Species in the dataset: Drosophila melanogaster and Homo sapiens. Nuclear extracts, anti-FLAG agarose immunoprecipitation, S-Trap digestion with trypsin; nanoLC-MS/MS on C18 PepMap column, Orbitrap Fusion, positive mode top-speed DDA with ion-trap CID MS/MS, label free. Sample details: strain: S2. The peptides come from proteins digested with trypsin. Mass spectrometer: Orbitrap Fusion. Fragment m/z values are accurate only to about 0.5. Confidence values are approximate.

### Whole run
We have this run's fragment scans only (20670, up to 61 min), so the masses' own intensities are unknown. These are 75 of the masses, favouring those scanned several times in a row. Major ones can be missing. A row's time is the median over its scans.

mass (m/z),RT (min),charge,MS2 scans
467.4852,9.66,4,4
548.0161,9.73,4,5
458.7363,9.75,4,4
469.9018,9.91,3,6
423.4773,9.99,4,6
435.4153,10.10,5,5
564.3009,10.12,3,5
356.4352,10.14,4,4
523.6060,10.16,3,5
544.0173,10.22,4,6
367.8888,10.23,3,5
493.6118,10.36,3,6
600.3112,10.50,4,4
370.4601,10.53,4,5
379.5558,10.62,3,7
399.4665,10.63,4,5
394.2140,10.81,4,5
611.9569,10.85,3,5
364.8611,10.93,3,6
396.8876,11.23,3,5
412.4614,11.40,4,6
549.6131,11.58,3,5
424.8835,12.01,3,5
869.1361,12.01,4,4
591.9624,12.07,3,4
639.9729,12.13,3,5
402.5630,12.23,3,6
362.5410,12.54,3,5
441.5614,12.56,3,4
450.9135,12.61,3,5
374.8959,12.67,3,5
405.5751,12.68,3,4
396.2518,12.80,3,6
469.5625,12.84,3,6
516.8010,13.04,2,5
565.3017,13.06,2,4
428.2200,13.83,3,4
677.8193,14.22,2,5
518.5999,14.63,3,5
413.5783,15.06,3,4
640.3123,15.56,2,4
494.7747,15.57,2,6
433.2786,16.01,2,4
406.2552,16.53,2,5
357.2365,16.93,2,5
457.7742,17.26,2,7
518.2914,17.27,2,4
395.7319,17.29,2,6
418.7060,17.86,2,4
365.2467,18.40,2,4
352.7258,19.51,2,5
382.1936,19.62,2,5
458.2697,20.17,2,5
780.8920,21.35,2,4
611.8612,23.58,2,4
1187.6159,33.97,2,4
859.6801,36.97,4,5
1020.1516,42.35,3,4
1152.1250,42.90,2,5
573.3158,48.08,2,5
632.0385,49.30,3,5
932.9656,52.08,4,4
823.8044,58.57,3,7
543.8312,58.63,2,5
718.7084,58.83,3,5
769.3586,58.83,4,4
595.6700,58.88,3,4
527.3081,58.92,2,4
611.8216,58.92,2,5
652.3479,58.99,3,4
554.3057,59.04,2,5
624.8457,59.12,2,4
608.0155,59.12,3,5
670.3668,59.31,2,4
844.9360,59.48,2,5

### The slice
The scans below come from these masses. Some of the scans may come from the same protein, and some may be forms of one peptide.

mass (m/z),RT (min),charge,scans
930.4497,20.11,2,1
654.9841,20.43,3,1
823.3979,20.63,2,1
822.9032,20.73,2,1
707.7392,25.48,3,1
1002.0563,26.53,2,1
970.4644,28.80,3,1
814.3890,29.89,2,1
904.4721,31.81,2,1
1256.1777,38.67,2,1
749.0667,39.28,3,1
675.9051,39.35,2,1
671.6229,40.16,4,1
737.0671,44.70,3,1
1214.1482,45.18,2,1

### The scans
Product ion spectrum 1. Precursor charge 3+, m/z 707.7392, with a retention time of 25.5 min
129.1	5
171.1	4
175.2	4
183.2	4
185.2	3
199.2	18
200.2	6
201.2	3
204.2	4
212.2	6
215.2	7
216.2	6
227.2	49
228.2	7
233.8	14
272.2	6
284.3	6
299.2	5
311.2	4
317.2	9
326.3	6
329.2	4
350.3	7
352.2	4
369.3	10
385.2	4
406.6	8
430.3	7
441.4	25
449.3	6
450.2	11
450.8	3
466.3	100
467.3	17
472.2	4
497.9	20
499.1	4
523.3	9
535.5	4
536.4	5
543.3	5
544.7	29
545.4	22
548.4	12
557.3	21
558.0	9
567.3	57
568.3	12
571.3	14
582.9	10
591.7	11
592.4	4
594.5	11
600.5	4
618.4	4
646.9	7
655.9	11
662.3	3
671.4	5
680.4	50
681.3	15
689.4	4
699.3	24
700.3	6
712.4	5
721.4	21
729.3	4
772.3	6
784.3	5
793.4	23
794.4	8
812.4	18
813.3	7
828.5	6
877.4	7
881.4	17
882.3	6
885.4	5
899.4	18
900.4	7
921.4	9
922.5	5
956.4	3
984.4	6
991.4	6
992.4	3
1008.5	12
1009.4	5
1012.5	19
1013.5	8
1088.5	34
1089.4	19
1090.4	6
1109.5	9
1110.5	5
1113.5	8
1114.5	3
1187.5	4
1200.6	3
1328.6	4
Likeliest peptide: RVESVQLSLTSQLITPPPR
Probability: 0.99
Source protein: Integrator complex subunit 7 (defl, Q9VT41)
Annotation:
- 175.2: y1
- 233.8: y4²⁺
- 272.2: y2
- 369.3: y3
- 385.2: b3
- 406.6: b7²⁺
- 450.2: b8²⁺
- 466.3: y4
- 467.3: y4 iso1
- 472.2: b4
- 497.9: b9-H2O²⁺
- 548.4: b10-H2O²⁺
- 557.3: b10²⁺
- 567.3: y5
- 568.3: y5 iso1
- 571.3: b5
- 591.7: b11-H2O²⁺
- 662.3: y6-H2O
- 680.4: y6
- 699.3: b6
- 700.3: b6 iso1
- 721.4: b13²⁺
- 793.4: y7
- 812.4: b7
- 813.3: b7 iso1
- 828.5: b15²⁺
- 881.4: b8-H2O
- 882.3: b8-H2O iso1
- 899.4: b8
- 900.4: b8 iso1
- 921.4: y8
- 922.5: y8 iso1
- 1008.5: y9
- 1009.4: y9 iso1
- 1012.5: b9
- 1013.5: b9 iso1
- 1109.5: y10
- 1110.5: y10 iso1
- 1113.5: b10
- 1114.5: b10 iso1
- 1200.6: b11
- 1328.6: b12

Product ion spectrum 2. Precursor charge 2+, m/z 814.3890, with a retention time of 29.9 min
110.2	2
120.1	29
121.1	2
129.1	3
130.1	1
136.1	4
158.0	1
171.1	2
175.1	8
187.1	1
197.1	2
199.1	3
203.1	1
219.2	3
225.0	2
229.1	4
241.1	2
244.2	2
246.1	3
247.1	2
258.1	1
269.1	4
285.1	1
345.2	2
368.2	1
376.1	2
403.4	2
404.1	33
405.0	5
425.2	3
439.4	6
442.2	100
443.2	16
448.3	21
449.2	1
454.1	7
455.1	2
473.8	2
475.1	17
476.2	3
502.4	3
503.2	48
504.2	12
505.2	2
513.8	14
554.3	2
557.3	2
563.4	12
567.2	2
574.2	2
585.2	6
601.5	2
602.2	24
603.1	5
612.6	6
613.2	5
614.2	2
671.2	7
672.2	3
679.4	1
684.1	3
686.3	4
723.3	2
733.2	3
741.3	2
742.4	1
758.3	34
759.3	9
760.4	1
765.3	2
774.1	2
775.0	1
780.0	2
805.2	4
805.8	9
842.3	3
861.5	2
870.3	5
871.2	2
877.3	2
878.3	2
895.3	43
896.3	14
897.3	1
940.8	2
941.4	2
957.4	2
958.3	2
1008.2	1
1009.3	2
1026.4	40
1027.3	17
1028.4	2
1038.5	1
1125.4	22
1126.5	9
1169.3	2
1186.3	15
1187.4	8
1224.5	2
Likeliest peptide: C(+39.99)IFVVMHSNDPVAR
Probability: 0.75
Source protein: Integrator complex subunit 7 (defl, Q9VT41), if the peptide is right
Annotation:
- 120.1: imm(F)
- 175.1: y1
- 246.1: y2
- 376.1: a3
- 404.1: b3
- 405.0: b3 iso1
- 425.2: y4-NH3
- 442.2: y4
- 443.2: y4 iso1
- 448.3: y8²⁺
- 475.1: a4
- 503.2: b4
- 504.2: b4 iso1
- 513.8: y9²⁺
- 557.3: y5
- 563.4: y10²⁺
- 602.2: b5
- 603.1: b5 iso1
- 671.2: y6
- 672.2: y6 iso1
- 686.3: y12²⁺
- 733.2: b6
- 741.3: y7-NH3
- 758.3: y7
- 759.3: y7 iso1
- 842.3: a7
- 870.3: b7
- 871.2: b7 iso1
- 877.3: y8-H2O
- 878.3: y8-NH3
- 895.3: y8
- 896.3: y8 iso1
- 1026.4: y9
- 1027.3: y9 iso1
- 1125.4: y10
- 1126.5: y10 iso1
- 1186.3: b10
- 1187.4: b10 iso1

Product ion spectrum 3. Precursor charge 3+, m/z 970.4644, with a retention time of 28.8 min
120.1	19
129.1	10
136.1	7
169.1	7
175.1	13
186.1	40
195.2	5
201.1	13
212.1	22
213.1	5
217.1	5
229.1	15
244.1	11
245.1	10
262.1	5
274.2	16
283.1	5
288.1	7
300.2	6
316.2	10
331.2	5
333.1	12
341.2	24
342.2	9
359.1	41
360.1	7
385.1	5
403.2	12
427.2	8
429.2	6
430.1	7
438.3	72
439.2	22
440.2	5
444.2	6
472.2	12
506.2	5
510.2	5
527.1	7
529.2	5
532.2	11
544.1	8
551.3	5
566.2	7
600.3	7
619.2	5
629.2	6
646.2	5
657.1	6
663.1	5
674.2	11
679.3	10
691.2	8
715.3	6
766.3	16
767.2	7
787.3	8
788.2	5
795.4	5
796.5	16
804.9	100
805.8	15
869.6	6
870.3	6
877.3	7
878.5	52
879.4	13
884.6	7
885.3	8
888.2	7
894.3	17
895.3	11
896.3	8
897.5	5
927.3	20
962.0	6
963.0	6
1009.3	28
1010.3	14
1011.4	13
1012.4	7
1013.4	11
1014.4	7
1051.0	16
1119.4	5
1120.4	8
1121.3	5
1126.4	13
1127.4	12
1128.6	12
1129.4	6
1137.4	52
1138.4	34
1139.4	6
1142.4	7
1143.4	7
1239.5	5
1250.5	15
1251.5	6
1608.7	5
Likeliest peptide: KYAFSTAEDLIVDENAMDTDELPPPK
Probability: 0.99
Source protein: Integrator complex subunit 7 (defl, Q9VT41)
Annotation:
- 120.1: imm(F)
- 129.1: y1-H2O
- 136.1: imm(Y)
- 244.1: y2
- 274.2: b2-H2O
- 341.2: y3
- 385.1: b7²⁺
- 438.3: y4
- 439.2: y4 iso1
- 506.2: y9²⁺
- 510.2: b4
- 551.3: y5
- 795.4: y7
- 878.5: y8-H2O
- 879.4: y8-H2O iso1
- 884.6: b16²⁺
- 1013.4: b9
- 1014.4: b9 iso1
- 1126.4: b10
- 1127.4: b10 iso1
- 1142.4: y10
- 1239.5: b11

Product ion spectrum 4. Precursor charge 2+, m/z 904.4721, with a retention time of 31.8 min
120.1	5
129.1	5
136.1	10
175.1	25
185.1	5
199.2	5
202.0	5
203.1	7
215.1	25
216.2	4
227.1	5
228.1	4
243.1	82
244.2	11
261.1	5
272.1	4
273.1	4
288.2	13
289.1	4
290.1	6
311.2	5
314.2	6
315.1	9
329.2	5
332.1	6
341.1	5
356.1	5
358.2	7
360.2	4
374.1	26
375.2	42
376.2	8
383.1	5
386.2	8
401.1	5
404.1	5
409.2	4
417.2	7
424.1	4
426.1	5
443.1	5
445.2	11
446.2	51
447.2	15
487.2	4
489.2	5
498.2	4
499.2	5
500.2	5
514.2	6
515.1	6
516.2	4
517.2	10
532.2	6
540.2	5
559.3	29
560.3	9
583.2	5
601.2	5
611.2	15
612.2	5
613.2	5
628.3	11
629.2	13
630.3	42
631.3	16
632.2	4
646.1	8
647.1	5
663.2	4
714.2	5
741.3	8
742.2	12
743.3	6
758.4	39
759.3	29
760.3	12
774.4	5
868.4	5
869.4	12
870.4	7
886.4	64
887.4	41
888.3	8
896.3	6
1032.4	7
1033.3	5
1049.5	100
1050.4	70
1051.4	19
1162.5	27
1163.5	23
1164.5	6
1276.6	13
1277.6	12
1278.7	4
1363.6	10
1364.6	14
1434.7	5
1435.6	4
Likeliest peptide: LEMASNLYQQALASLR
Probability: 0.99
Source protein: Integrator complex subunit 7 (defl, Q9VT41)
Annotation:
- 136.1: imm(Y)
- 175.1: y1
- 215.1: a2
- 243.1: b2
- 288.2: y2
- 356.1: b3-H2O
- 358.2: y3-NH3
- 374.1: b3
- 375.2: y3
- 376.2: y3 iso1
- 417.2: a4
- 445.2: b4
- 446.2: y4
- 447.2: y4 iso1
- 514.2: b5-H2O
- 532.2: b5
- 559.3: y5
- 560.3: y5 iso1
- 628.3: b6-H2O
- 629.2: b6-NH3
- 630.3: y6
- 631.3: y6 iso1
- 646.1: b6
- 741.3: b7-H2O
- 742.2: b7-NH3
- 743.3: b7-NH3 iso1
- 758.4: y7
- 759.3: b7
- 760.3: b7 iso1
- 868.4: y8-H2O
- 869.4: y8-NH3
- 870.4: y8-NH3 iso1
- 886.4: y8
- 887.4: y8 iso1
- 1049.5: y9
- 1162.5: y10
- 1163.5: y10 iso1
- 1276.6: y11
- 1277.6: y11 iso1
- 1363.6: y12
- 1434.7: y13
- 1435.6: y13 iso1

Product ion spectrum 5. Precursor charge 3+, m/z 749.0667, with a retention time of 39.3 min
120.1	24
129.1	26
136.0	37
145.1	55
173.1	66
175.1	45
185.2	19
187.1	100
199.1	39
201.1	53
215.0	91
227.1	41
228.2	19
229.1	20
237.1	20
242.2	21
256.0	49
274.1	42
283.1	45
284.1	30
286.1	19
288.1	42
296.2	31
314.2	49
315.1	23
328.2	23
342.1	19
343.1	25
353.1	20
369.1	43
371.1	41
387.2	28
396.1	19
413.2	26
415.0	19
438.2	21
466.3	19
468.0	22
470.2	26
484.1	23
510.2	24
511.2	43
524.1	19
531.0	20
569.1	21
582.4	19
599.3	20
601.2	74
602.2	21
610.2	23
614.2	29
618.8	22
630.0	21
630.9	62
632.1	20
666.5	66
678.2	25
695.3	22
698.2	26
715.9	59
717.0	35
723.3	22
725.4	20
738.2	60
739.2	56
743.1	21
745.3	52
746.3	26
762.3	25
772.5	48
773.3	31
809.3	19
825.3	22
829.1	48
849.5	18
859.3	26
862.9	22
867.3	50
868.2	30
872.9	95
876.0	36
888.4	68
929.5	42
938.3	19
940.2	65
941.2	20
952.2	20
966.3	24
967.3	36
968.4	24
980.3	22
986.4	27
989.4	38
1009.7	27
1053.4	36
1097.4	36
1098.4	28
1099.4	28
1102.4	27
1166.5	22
Likeliest peptide: TLVGVPGQLDVLLDFM(+15.99)QDLR
Probability: 0.99
Source protein: Integrator complex subunit 7 (defl, Q9VT41)
Annotation:
- 120.1: imm(F)
- 175.1: y1
- 187.1: a2
- 215.0: b2
- 286.1: a3
- 288.1: y2
- 314.2: b3
- 353.1: b4-H2O
- 371.1: b4
- 413.2: y6²⁺
- 470.2: b5
- 678.2: y5
- 743.1: p-H2O³⁺
- 825.3: y6
- 888.4: y15²⁺
- 938.3: y16²⁺
- 940.2: y7
- 941.2: y7 iso1
- 966.3: y17²⁺
- 980.3: b10
- 1053.4: y8
- 1166.5: y9

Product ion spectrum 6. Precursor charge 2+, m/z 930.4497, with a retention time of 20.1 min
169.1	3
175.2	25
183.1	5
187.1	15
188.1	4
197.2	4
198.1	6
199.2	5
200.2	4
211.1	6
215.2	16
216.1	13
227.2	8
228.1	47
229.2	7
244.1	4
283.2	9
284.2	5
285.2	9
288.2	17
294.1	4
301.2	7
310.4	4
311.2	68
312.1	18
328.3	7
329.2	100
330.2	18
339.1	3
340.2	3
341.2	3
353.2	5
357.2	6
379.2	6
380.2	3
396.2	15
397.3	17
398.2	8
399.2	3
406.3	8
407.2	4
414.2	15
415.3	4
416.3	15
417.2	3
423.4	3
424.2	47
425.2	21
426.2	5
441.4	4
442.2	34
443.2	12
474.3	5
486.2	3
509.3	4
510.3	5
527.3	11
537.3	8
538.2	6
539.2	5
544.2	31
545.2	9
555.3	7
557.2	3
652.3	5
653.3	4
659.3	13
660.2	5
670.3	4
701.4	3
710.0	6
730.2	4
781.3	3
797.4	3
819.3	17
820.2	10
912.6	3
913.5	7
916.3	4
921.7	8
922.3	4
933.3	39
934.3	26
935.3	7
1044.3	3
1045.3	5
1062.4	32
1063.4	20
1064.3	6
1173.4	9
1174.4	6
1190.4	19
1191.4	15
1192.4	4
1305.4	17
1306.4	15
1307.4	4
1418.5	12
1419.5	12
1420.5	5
Likeliest peptide: LNTIIDQENC(+57.02)DQQLR
Probability: 0.99
Source protein: Integrator complex subunit 7 (defl, Q9VT41)
Annotation:
- 175.2: y1
- 211.1: b2-NH3
- 228.1: b2
- 288.2: y2
- 301.2: a3
- 311.2: b3-H2O
- 329.2: b3
- 414.2: a4
- 416.3: y3
- 417.2: y3 iso1
- 424.2: b4-H2O
- 442.2: b4
- 443.2: b4 iso1
- 527.3: a5 or y4-NH3
- 537.3: b5-H2O
- 544.2: y4
- 545.2: y4 iso1
- 555.3: b5
- 652.3: b6-H2O
- 659.3: y5
- 660.2: y5 iso1
- 670.3: b6
- 710.0: y11²⁺
- 781.3: b7-NH3
- 819.3: y6
- 820.2: y6 iso1
- 916.3: y7-NH3
- 921.7: p-H2O²⁺
- 933.3: y7
- 934.3: y7 iso1
- 1044.3: y8-H2O
- 1045.3: y8-NH3
- 1062.4: y8
- 1063.4: y8 iso1
- 1190.4: y9
- 1191.4: y9 iso1
- 1305.4: y10
- 1306.4: y10 iso1
- 1418.5: y11
- 1419.5: y11 iso1

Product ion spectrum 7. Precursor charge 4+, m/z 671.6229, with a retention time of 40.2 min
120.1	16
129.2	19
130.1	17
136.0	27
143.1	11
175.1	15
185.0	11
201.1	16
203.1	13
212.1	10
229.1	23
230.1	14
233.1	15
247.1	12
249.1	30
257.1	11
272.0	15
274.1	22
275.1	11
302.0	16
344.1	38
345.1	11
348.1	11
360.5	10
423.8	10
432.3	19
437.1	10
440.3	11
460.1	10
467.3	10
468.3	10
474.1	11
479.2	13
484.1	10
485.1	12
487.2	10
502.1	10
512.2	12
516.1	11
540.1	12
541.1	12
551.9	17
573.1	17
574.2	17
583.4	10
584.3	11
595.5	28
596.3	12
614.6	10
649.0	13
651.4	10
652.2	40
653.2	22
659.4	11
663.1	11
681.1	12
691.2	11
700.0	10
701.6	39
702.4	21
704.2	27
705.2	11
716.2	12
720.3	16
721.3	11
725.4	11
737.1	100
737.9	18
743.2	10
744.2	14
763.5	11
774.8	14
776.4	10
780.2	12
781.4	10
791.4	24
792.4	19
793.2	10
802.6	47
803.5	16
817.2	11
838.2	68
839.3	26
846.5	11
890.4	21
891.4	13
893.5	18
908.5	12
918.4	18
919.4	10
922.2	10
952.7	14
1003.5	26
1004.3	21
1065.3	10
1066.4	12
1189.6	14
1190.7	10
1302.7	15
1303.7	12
Likeliest peptide: LDDYTTATQAMAVLSVLVAFGLKKK
Probability: 0.99
Source protein: Integrator complex subunit 7 (defl, Q9VT41)
Annotation:
- 120.1: imm(F)
- 136.0: imm(Y)
- 201.1: a2
- 229.1: b2
- 257.1: y2-H2O
- 344.1: b3
- 516.1: y4
- 652.2: y12²⁺
- 691.2: b6-H2O or b13²⁺
- 701.6: y13²⁺
- 720.3: y6
- 737.1: y14²⁺
- 780.2: b7
- 791.4: y7 or b15²⁺
- 802.6: y15²⁺
- 838.2: y16²⁺
- 890.4: y8
- 891.4: y8 iso1
- 952.7: y18²⁺
- 1003.5: y9
- 1189.6: y11
- 1190.7: y11 iso1
- 1302.7: y12
- 1303.7: y12 iso1

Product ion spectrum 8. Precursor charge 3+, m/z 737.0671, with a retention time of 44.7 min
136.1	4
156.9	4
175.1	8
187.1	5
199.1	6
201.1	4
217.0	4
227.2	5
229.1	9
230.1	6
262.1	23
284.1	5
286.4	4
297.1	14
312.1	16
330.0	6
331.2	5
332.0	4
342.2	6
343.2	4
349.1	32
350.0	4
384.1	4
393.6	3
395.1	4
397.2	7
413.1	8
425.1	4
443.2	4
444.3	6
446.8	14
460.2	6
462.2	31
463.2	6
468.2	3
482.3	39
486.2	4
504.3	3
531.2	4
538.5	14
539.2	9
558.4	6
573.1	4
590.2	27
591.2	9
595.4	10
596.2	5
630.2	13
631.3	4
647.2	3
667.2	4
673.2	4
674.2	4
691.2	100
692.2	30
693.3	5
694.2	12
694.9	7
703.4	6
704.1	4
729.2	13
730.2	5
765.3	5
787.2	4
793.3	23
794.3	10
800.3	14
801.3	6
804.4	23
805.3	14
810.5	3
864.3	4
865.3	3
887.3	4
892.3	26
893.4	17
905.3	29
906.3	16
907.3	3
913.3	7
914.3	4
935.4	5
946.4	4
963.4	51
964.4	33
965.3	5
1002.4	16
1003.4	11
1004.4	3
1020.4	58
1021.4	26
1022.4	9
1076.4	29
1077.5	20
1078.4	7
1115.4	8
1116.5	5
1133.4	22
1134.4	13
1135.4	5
Likeliest peptide: YPAQSFVVAIIDTLTQLSSR
Probability: 0.99
Source protein: Integrator complex subunit 7 (defl, Q9VT41)
Annotation:
- 262.1: y2
- 349.1: y3
- 350.0: y3 iso1
- 446.8: b8²⁺
- 460.2: b4
- 462.2: y4
- 463.2: y4 iso1
- 482.3: b9²⁺
- 538.5: b10²⁺
- 590.2: y5
- 591.2: y5 iso1
- 595.4: b11²⁺
- 673.2: y6-H2O
- 691.2: y6
- 692.2: y6 iso1
- 694.2: b6
- 793.3: b7
- 794.3: b7 iso1
- 804.4: y7
- 805.3: y7 iso1
- 892.3: b8
- 893.4: b8 iso1
- 905.3: y8
- 906.3: y8 iso1
- 946.4: b9-NH3
- 963.4: b9
- 964.4: b9 iso1
- 1002.4: y9-H2O
- 1020.4: y9
- 1021.4: y9 iso1
- 1076.4: b10
- 1077.5: b10 iso1
- 1133.4: y10
- 1134.4: y10 iso1

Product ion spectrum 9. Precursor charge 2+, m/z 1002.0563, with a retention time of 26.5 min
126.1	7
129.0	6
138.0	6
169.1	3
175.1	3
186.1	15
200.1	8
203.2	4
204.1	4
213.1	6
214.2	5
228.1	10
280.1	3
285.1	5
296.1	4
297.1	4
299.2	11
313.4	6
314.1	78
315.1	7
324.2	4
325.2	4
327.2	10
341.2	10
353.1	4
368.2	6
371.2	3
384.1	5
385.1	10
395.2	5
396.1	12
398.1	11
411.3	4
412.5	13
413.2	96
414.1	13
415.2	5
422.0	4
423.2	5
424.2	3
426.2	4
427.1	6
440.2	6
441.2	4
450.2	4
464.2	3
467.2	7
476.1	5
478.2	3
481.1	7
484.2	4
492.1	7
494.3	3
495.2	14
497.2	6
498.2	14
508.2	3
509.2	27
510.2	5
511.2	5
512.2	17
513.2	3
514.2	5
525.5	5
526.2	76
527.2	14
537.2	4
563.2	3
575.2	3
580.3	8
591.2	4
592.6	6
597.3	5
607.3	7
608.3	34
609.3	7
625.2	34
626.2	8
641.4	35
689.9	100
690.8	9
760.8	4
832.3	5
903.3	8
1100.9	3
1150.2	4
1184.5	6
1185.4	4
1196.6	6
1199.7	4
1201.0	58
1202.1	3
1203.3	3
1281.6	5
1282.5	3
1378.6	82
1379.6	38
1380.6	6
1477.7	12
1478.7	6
Likeliest peptide: NAQVIVPPPAIAGSLAQNSR
Probability: 0.99
Source protein: Integrator complex subunit 7 (defl, Q9VT41)
Annotation:
- 169.1: b2-NH3
- 175.1: y1
- 186.1: b2
- 296.1: b3-H2O
- 297.1: b3-NH3
- 314.1: b3
- 385.1: a4
- 395.2: b4-H2O
- 396.1: b4-NH3
- 413.2: b4
- 414.1: b4 iso1
- 498.2: a5
- 508.2: b5-H2O
- 509.2: b5-NH3
- 510.2: b5-NH3 iso1
- 526.2: b5
- 527.2: b5 iso1
- 575.2: y5
- 597.3: a6
- 607.3: b6-H2O
- 608.3: b6-NH3
- 609.3: b6-NH3 iso1
- 625.2: b6
- 626.2: b6 iso1
- 641.4: y13²⁺
- 689.9: y14²⁺
- 832.3: y8
- 903.3: y9
- 1184.5: y12
- 1185.4: y12 iso1
- 1281.6: y13
- 1282.5: y13 iso1
- 1378.6: y14
- 1379.6: y14 iso1
- 1477.7: y15
- 1478.7: y15 iso1

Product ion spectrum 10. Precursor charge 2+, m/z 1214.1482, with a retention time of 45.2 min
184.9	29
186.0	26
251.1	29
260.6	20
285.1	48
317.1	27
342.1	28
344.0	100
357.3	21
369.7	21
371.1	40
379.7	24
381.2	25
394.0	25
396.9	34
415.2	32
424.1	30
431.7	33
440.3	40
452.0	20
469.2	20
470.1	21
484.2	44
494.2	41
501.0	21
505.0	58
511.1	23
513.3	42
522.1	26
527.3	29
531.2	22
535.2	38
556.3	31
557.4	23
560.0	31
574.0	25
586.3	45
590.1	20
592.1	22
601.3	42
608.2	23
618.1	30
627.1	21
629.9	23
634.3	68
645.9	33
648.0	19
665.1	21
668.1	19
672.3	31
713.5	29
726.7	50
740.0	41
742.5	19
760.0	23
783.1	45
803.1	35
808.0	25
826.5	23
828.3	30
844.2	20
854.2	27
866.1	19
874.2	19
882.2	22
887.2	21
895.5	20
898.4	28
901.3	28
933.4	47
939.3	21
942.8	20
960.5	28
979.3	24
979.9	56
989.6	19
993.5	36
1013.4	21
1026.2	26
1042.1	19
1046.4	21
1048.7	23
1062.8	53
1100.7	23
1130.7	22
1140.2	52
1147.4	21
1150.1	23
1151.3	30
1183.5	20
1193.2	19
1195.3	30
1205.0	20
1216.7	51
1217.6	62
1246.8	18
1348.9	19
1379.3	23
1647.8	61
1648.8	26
Against scan 7, this peptide measures about 256.18 Da lighter. Shared peaks include that scan's b3. Moved by the same mass: scan 7's y8 to 634.3 (y6 here), y11 to 933.4 (y9 here).
Likeliest peptide: LDDYTTATQAMAVLSVLVAFGLK
Probability: 0.90
Source protein: Integrator complex subunit 7 (defl, Q9VT41)
Annotation:
- 317.1: y3
- 344.0: b3
- 535.2: y5
- 590.1: b5-H2O
- 608.2: b5
- 634.3: y6
- 933.4: y9
- 1205.0: p-H2O²⁺
- 1216.7: y12
- 1647.8: y16
- 1648.8: y16 iso1

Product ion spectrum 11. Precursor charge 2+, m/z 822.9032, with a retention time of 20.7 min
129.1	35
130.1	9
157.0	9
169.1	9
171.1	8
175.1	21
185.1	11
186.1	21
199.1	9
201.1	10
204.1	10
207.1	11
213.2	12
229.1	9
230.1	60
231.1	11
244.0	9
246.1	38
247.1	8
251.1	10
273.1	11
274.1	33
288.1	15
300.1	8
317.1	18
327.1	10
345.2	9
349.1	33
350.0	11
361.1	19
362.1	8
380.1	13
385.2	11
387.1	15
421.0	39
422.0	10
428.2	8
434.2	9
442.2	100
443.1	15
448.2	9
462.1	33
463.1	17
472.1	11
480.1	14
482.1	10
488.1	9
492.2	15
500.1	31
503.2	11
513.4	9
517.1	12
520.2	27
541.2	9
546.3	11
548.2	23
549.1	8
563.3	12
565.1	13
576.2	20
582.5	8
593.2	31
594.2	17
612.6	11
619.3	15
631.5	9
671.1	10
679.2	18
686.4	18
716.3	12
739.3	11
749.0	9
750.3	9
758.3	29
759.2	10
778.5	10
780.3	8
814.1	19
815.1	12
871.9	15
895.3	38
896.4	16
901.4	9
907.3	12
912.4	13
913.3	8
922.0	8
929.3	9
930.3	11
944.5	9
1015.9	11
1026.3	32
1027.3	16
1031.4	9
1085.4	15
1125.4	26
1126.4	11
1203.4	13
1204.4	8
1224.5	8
Likeliest peptide: C(+57.02)IFVVMHSNDPVAR
Probability: 0.99
Source protein: Integrator complex subunit 7 (defl, Q9VT41)
Annotation:
- 157.0: y1-H2O
- 175.1: y1
- 246.1: y2 or a2
- 274.1: b2
- 327.1: y3-H2O
- 345.2: y3
- 421.0: b3
- 422.0: b3 iso1
- 442.2: y4
- 443.1: y4 iso1
- 448.2: y8²⁺
- 492.2: a4
- 520.2: b4
- 563.3: y10²⁺
- 619.3: b5
- 686.4: y12²⁺
- 750.3: b6
- 758.3: y7
- 759.2: y7 iso1
- 814.1: p-H2O²⁺
- 895.3: y8
- 896.4: y8 iso1
- 1026.3: y9
- 1027.3: y9 iso1
- 1125.4: y10
- 1126.4: y10 iso1
- 1203.4: b10
- 1204.4: b10 iso1
- 1224.5: y11

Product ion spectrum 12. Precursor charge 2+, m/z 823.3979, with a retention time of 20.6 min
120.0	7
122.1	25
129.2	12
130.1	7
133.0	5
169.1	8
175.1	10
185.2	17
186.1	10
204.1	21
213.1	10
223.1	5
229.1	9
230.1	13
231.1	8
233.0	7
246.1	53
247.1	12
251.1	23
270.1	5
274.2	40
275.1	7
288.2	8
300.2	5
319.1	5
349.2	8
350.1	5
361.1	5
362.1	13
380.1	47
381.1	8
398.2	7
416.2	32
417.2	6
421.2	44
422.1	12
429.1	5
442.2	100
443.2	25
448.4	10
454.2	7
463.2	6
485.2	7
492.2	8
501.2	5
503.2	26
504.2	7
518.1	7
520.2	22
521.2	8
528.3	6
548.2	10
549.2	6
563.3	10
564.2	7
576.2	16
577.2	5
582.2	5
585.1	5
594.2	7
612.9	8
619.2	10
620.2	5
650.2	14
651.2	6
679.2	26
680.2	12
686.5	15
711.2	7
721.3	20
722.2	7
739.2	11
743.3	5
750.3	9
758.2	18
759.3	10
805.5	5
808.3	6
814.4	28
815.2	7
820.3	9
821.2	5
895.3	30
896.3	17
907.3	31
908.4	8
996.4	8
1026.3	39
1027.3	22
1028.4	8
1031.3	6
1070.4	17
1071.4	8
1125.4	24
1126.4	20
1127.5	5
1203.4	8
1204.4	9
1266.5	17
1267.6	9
Likeliest peptide: C(+57.02)IFVVMHSNDPVAR via the M+1 peak
Probability: 0.75
Close rivals: C(+57.02)IFVVMHSN(+0.98)DPVAR [0.05]
Source protein: Integrator complex subunit 7 (defl, Q9VT41), if the peptide is right
Annotation under the best match:
- 120.0: imm(F)
- 133.0: a1
- 175.1: y1
- 229.1: y2-NH3
- 246.1: y2 or a2
- 274.2: b2
- 380.1: y7²⁺
- 421.2: b3
- 422.1: b3 iso1
- 442.2: y4
- 443.2: y4 iso1
- 448.4: y8²⁺
- 492.2: a4
- 520.2: b4
- 521.2: b4 iso1
- 563.3: y10²⁺
- 612.9: y11²⁺
- 619.2: b5
- 620.2: b5 iso1
- 686.5: y12²⁺
- 750.3: b6
- 758.2: y7
- 759.3: y7 iso1
- 895.3: y8
- 896.3: y8 iso1
- 1026.3: y9
- 1027.3: y9 iso1
- 1070.4: b9-H2O
- 1125.4: y10
- 1126.4: y10 iso1
- 1203.4: b10

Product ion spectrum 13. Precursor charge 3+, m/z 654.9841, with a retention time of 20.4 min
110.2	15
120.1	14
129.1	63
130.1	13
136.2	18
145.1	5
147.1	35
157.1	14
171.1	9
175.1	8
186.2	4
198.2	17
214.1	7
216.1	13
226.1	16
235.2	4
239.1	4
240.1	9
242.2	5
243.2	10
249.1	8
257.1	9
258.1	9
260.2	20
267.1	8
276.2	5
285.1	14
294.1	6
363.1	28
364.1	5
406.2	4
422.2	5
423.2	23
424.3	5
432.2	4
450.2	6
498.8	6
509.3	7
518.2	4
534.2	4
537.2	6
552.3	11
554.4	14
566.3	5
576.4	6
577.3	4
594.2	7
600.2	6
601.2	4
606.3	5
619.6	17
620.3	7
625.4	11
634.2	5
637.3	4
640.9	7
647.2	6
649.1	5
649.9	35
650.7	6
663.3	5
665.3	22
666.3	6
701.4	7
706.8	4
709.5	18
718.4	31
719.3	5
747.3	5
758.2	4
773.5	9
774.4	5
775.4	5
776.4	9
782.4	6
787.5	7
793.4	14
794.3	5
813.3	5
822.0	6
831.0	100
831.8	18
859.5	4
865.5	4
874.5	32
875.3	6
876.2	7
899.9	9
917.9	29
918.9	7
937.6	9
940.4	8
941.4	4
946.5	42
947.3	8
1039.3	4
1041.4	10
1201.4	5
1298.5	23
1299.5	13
Likeliest peptide: AGSSPQHPC(+57.02)TFQLEYLK
Probability: 0.99
Source protein: Integrator complex subunit 7 (defl, Q9VT41)
Annotation:
- 120.1: imm(F)
- 129.1: b2
- 136.2: imm(Y)
- 147.1: y1
- 216.1: b3
- 242.2: y2-H2O
- 243.2: y2-NH3
- 260.2: y2
- 285.1: b4-H2O
- 406.2: y3-NH3
- 423.2: y3
- 424.3: y3 iso1
- 534.2: y4-H2O
- 552.3: y4
- 554.4: y13³⁺
- 637.3: a7
- 649.9: b12²⁺ or y10²⁺
- 665.3: y5
- 666.3: y5 iso1
- 709.5: y11-H2O²⁺
- 718.4: y11²⁺
- 773.5: y12-H2O²⁺
- 776.4: y6-NH3
- 782.4: y12²⁺
- 793.4: y6
- 794.3: y6 iso1
- 831.0: y13²⁺
- 874.5: y14²⁺
- 899.9: b16-H2O²⁺
- 917.9: y15²⁺
- 937.6: y16-H2O²⁺
- 940.4: y7
- 941.4: y7 iso1
- 946.5: y16²⁺
- 1041.4: y8
- 1298.5: b12 or y10

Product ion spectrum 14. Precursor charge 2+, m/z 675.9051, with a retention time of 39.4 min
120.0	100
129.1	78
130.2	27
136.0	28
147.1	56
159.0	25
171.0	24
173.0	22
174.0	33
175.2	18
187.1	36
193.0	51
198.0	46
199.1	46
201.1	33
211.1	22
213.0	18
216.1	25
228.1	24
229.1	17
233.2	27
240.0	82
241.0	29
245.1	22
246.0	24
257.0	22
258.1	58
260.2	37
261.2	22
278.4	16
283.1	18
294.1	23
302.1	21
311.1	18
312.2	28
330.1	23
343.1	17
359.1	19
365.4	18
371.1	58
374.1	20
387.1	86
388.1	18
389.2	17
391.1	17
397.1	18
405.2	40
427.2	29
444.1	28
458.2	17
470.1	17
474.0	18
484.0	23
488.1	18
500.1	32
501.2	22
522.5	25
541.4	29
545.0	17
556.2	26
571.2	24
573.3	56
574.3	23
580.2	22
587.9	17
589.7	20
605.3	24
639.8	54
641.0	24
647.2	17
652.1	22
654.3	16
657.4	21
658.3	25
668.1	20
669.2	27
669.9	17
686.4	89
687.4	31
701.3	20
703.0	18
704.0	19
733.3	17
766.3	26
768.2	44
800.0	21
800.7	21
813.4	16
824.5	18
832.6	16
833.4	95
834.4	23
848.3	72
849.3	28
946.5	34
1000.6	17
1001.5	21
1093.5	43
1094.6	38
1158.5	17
Likeliest peptide: EQFLFLSILLK
Probability: 0.99
Source protein: Integrator complex subunit 7 (defl, Q9VT41)
Annotation:
- 120.0: imm(F)
- 129.1: y1-H2O
- 147.1: y1
- 240.0: b2-H2O
- 258.1: b2
- 260.2: y2
- 387.1: b3-H2O
- 405.2: b3
- 474.0: y8²⁺
- 500.1: b4-H2O
- 573.3: y5
- 574.3: y5 iso1
- 647.2: b5-H2O
- 686.4: y6
- 687.4: y6 iso1
- 833.4: y7
- 834.4: y7 iso1
- 946.5: y8
- 1093.5: y9

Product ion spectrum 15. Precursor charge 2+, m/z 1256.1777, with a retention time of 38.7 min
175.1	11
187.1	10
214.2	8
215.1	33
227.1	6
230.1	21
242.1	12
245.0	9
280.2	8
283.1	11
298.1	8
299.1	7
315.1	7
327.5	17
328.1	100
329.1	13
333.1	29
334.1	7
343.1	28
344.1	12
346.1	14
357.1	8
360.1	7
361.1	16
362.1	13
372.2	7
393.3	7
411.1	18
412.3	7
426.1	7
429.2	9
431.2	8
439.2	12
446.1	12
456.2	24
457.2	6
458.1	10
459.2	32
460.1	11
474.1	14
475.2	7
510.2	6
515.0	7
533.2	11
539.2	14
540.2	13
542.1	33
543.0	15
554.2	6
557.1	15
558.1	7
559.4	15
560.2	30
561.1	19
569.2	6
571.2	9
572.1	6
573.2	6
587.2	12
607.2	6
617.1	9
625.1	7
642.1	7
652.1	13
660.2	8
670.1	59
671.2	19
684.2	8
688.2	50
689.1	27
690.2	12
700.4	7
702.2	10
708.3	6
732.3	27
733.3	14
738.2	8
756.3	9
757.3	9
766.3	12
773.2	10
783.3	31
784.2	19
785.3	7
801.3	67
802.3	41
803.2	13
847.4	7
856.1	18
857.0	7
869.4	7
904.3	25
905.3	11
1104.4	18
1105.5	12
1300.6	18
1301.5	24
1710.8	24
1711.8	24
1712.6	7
Likeliest peptide: no reliable match

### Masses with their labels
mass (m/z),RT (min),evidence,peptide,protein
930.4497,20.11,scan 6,LNTIIDQENC(+57.02)DQQLR,defl
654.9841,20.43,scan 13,AGSSPQHPC(+57.02)TFQLEYLK,defl
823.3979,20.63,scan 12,C(+57.02)IFVVMHSNDPVAR via the M+1 peak (uncertain),"defl, if the peptide is right"
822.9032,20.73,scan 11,C(+57.02)IFVVMHSNDPVAR,defl
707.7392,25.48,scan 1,RVESVQLSLTSQLITPPPR,defl
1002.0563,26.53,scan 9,NAQVIVPPPAIAGSLAQNSR,defl
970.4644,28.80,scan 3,KYAFSTAEDLIVDENAMDTDELPPPK,defl
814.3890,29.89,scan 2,C(+39.99)IFVVMHSNDPVAR (uncertain),"defl, if the peptide is right"
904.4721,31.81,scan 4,LEMASNLYQQALASLR,defl
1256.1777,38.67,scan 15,not assigned,-
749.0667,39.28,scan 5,TLVGVPGQLDVLLDFM(+15.99)QDLR,defl
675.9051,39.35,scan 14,EQFLFLSILLK,defl
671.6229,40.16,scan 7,LDDYTTATQAMAVLSVLVAFGLKKK,defl
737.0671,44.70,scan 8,YPAQSFVVAIIDTLTQLSSR,defl
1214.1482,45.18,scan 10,LDDYTTATQAMAVLSVLVAFGLK,defl

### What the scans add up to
- Scans 1, 3, 4, 5, 6, 7, 8, 9, 10, 11, 13 and 14: 12 peptides of Integrator complex subunit 7 (defl, Q9VT41). These scans cover residues 108-121, 227-266, 309-319, 349-373, 465-490, 505-519, 635-667, 684-703 and 890-908 of its 1001 residues. Scans 2 and 12 may belong here too.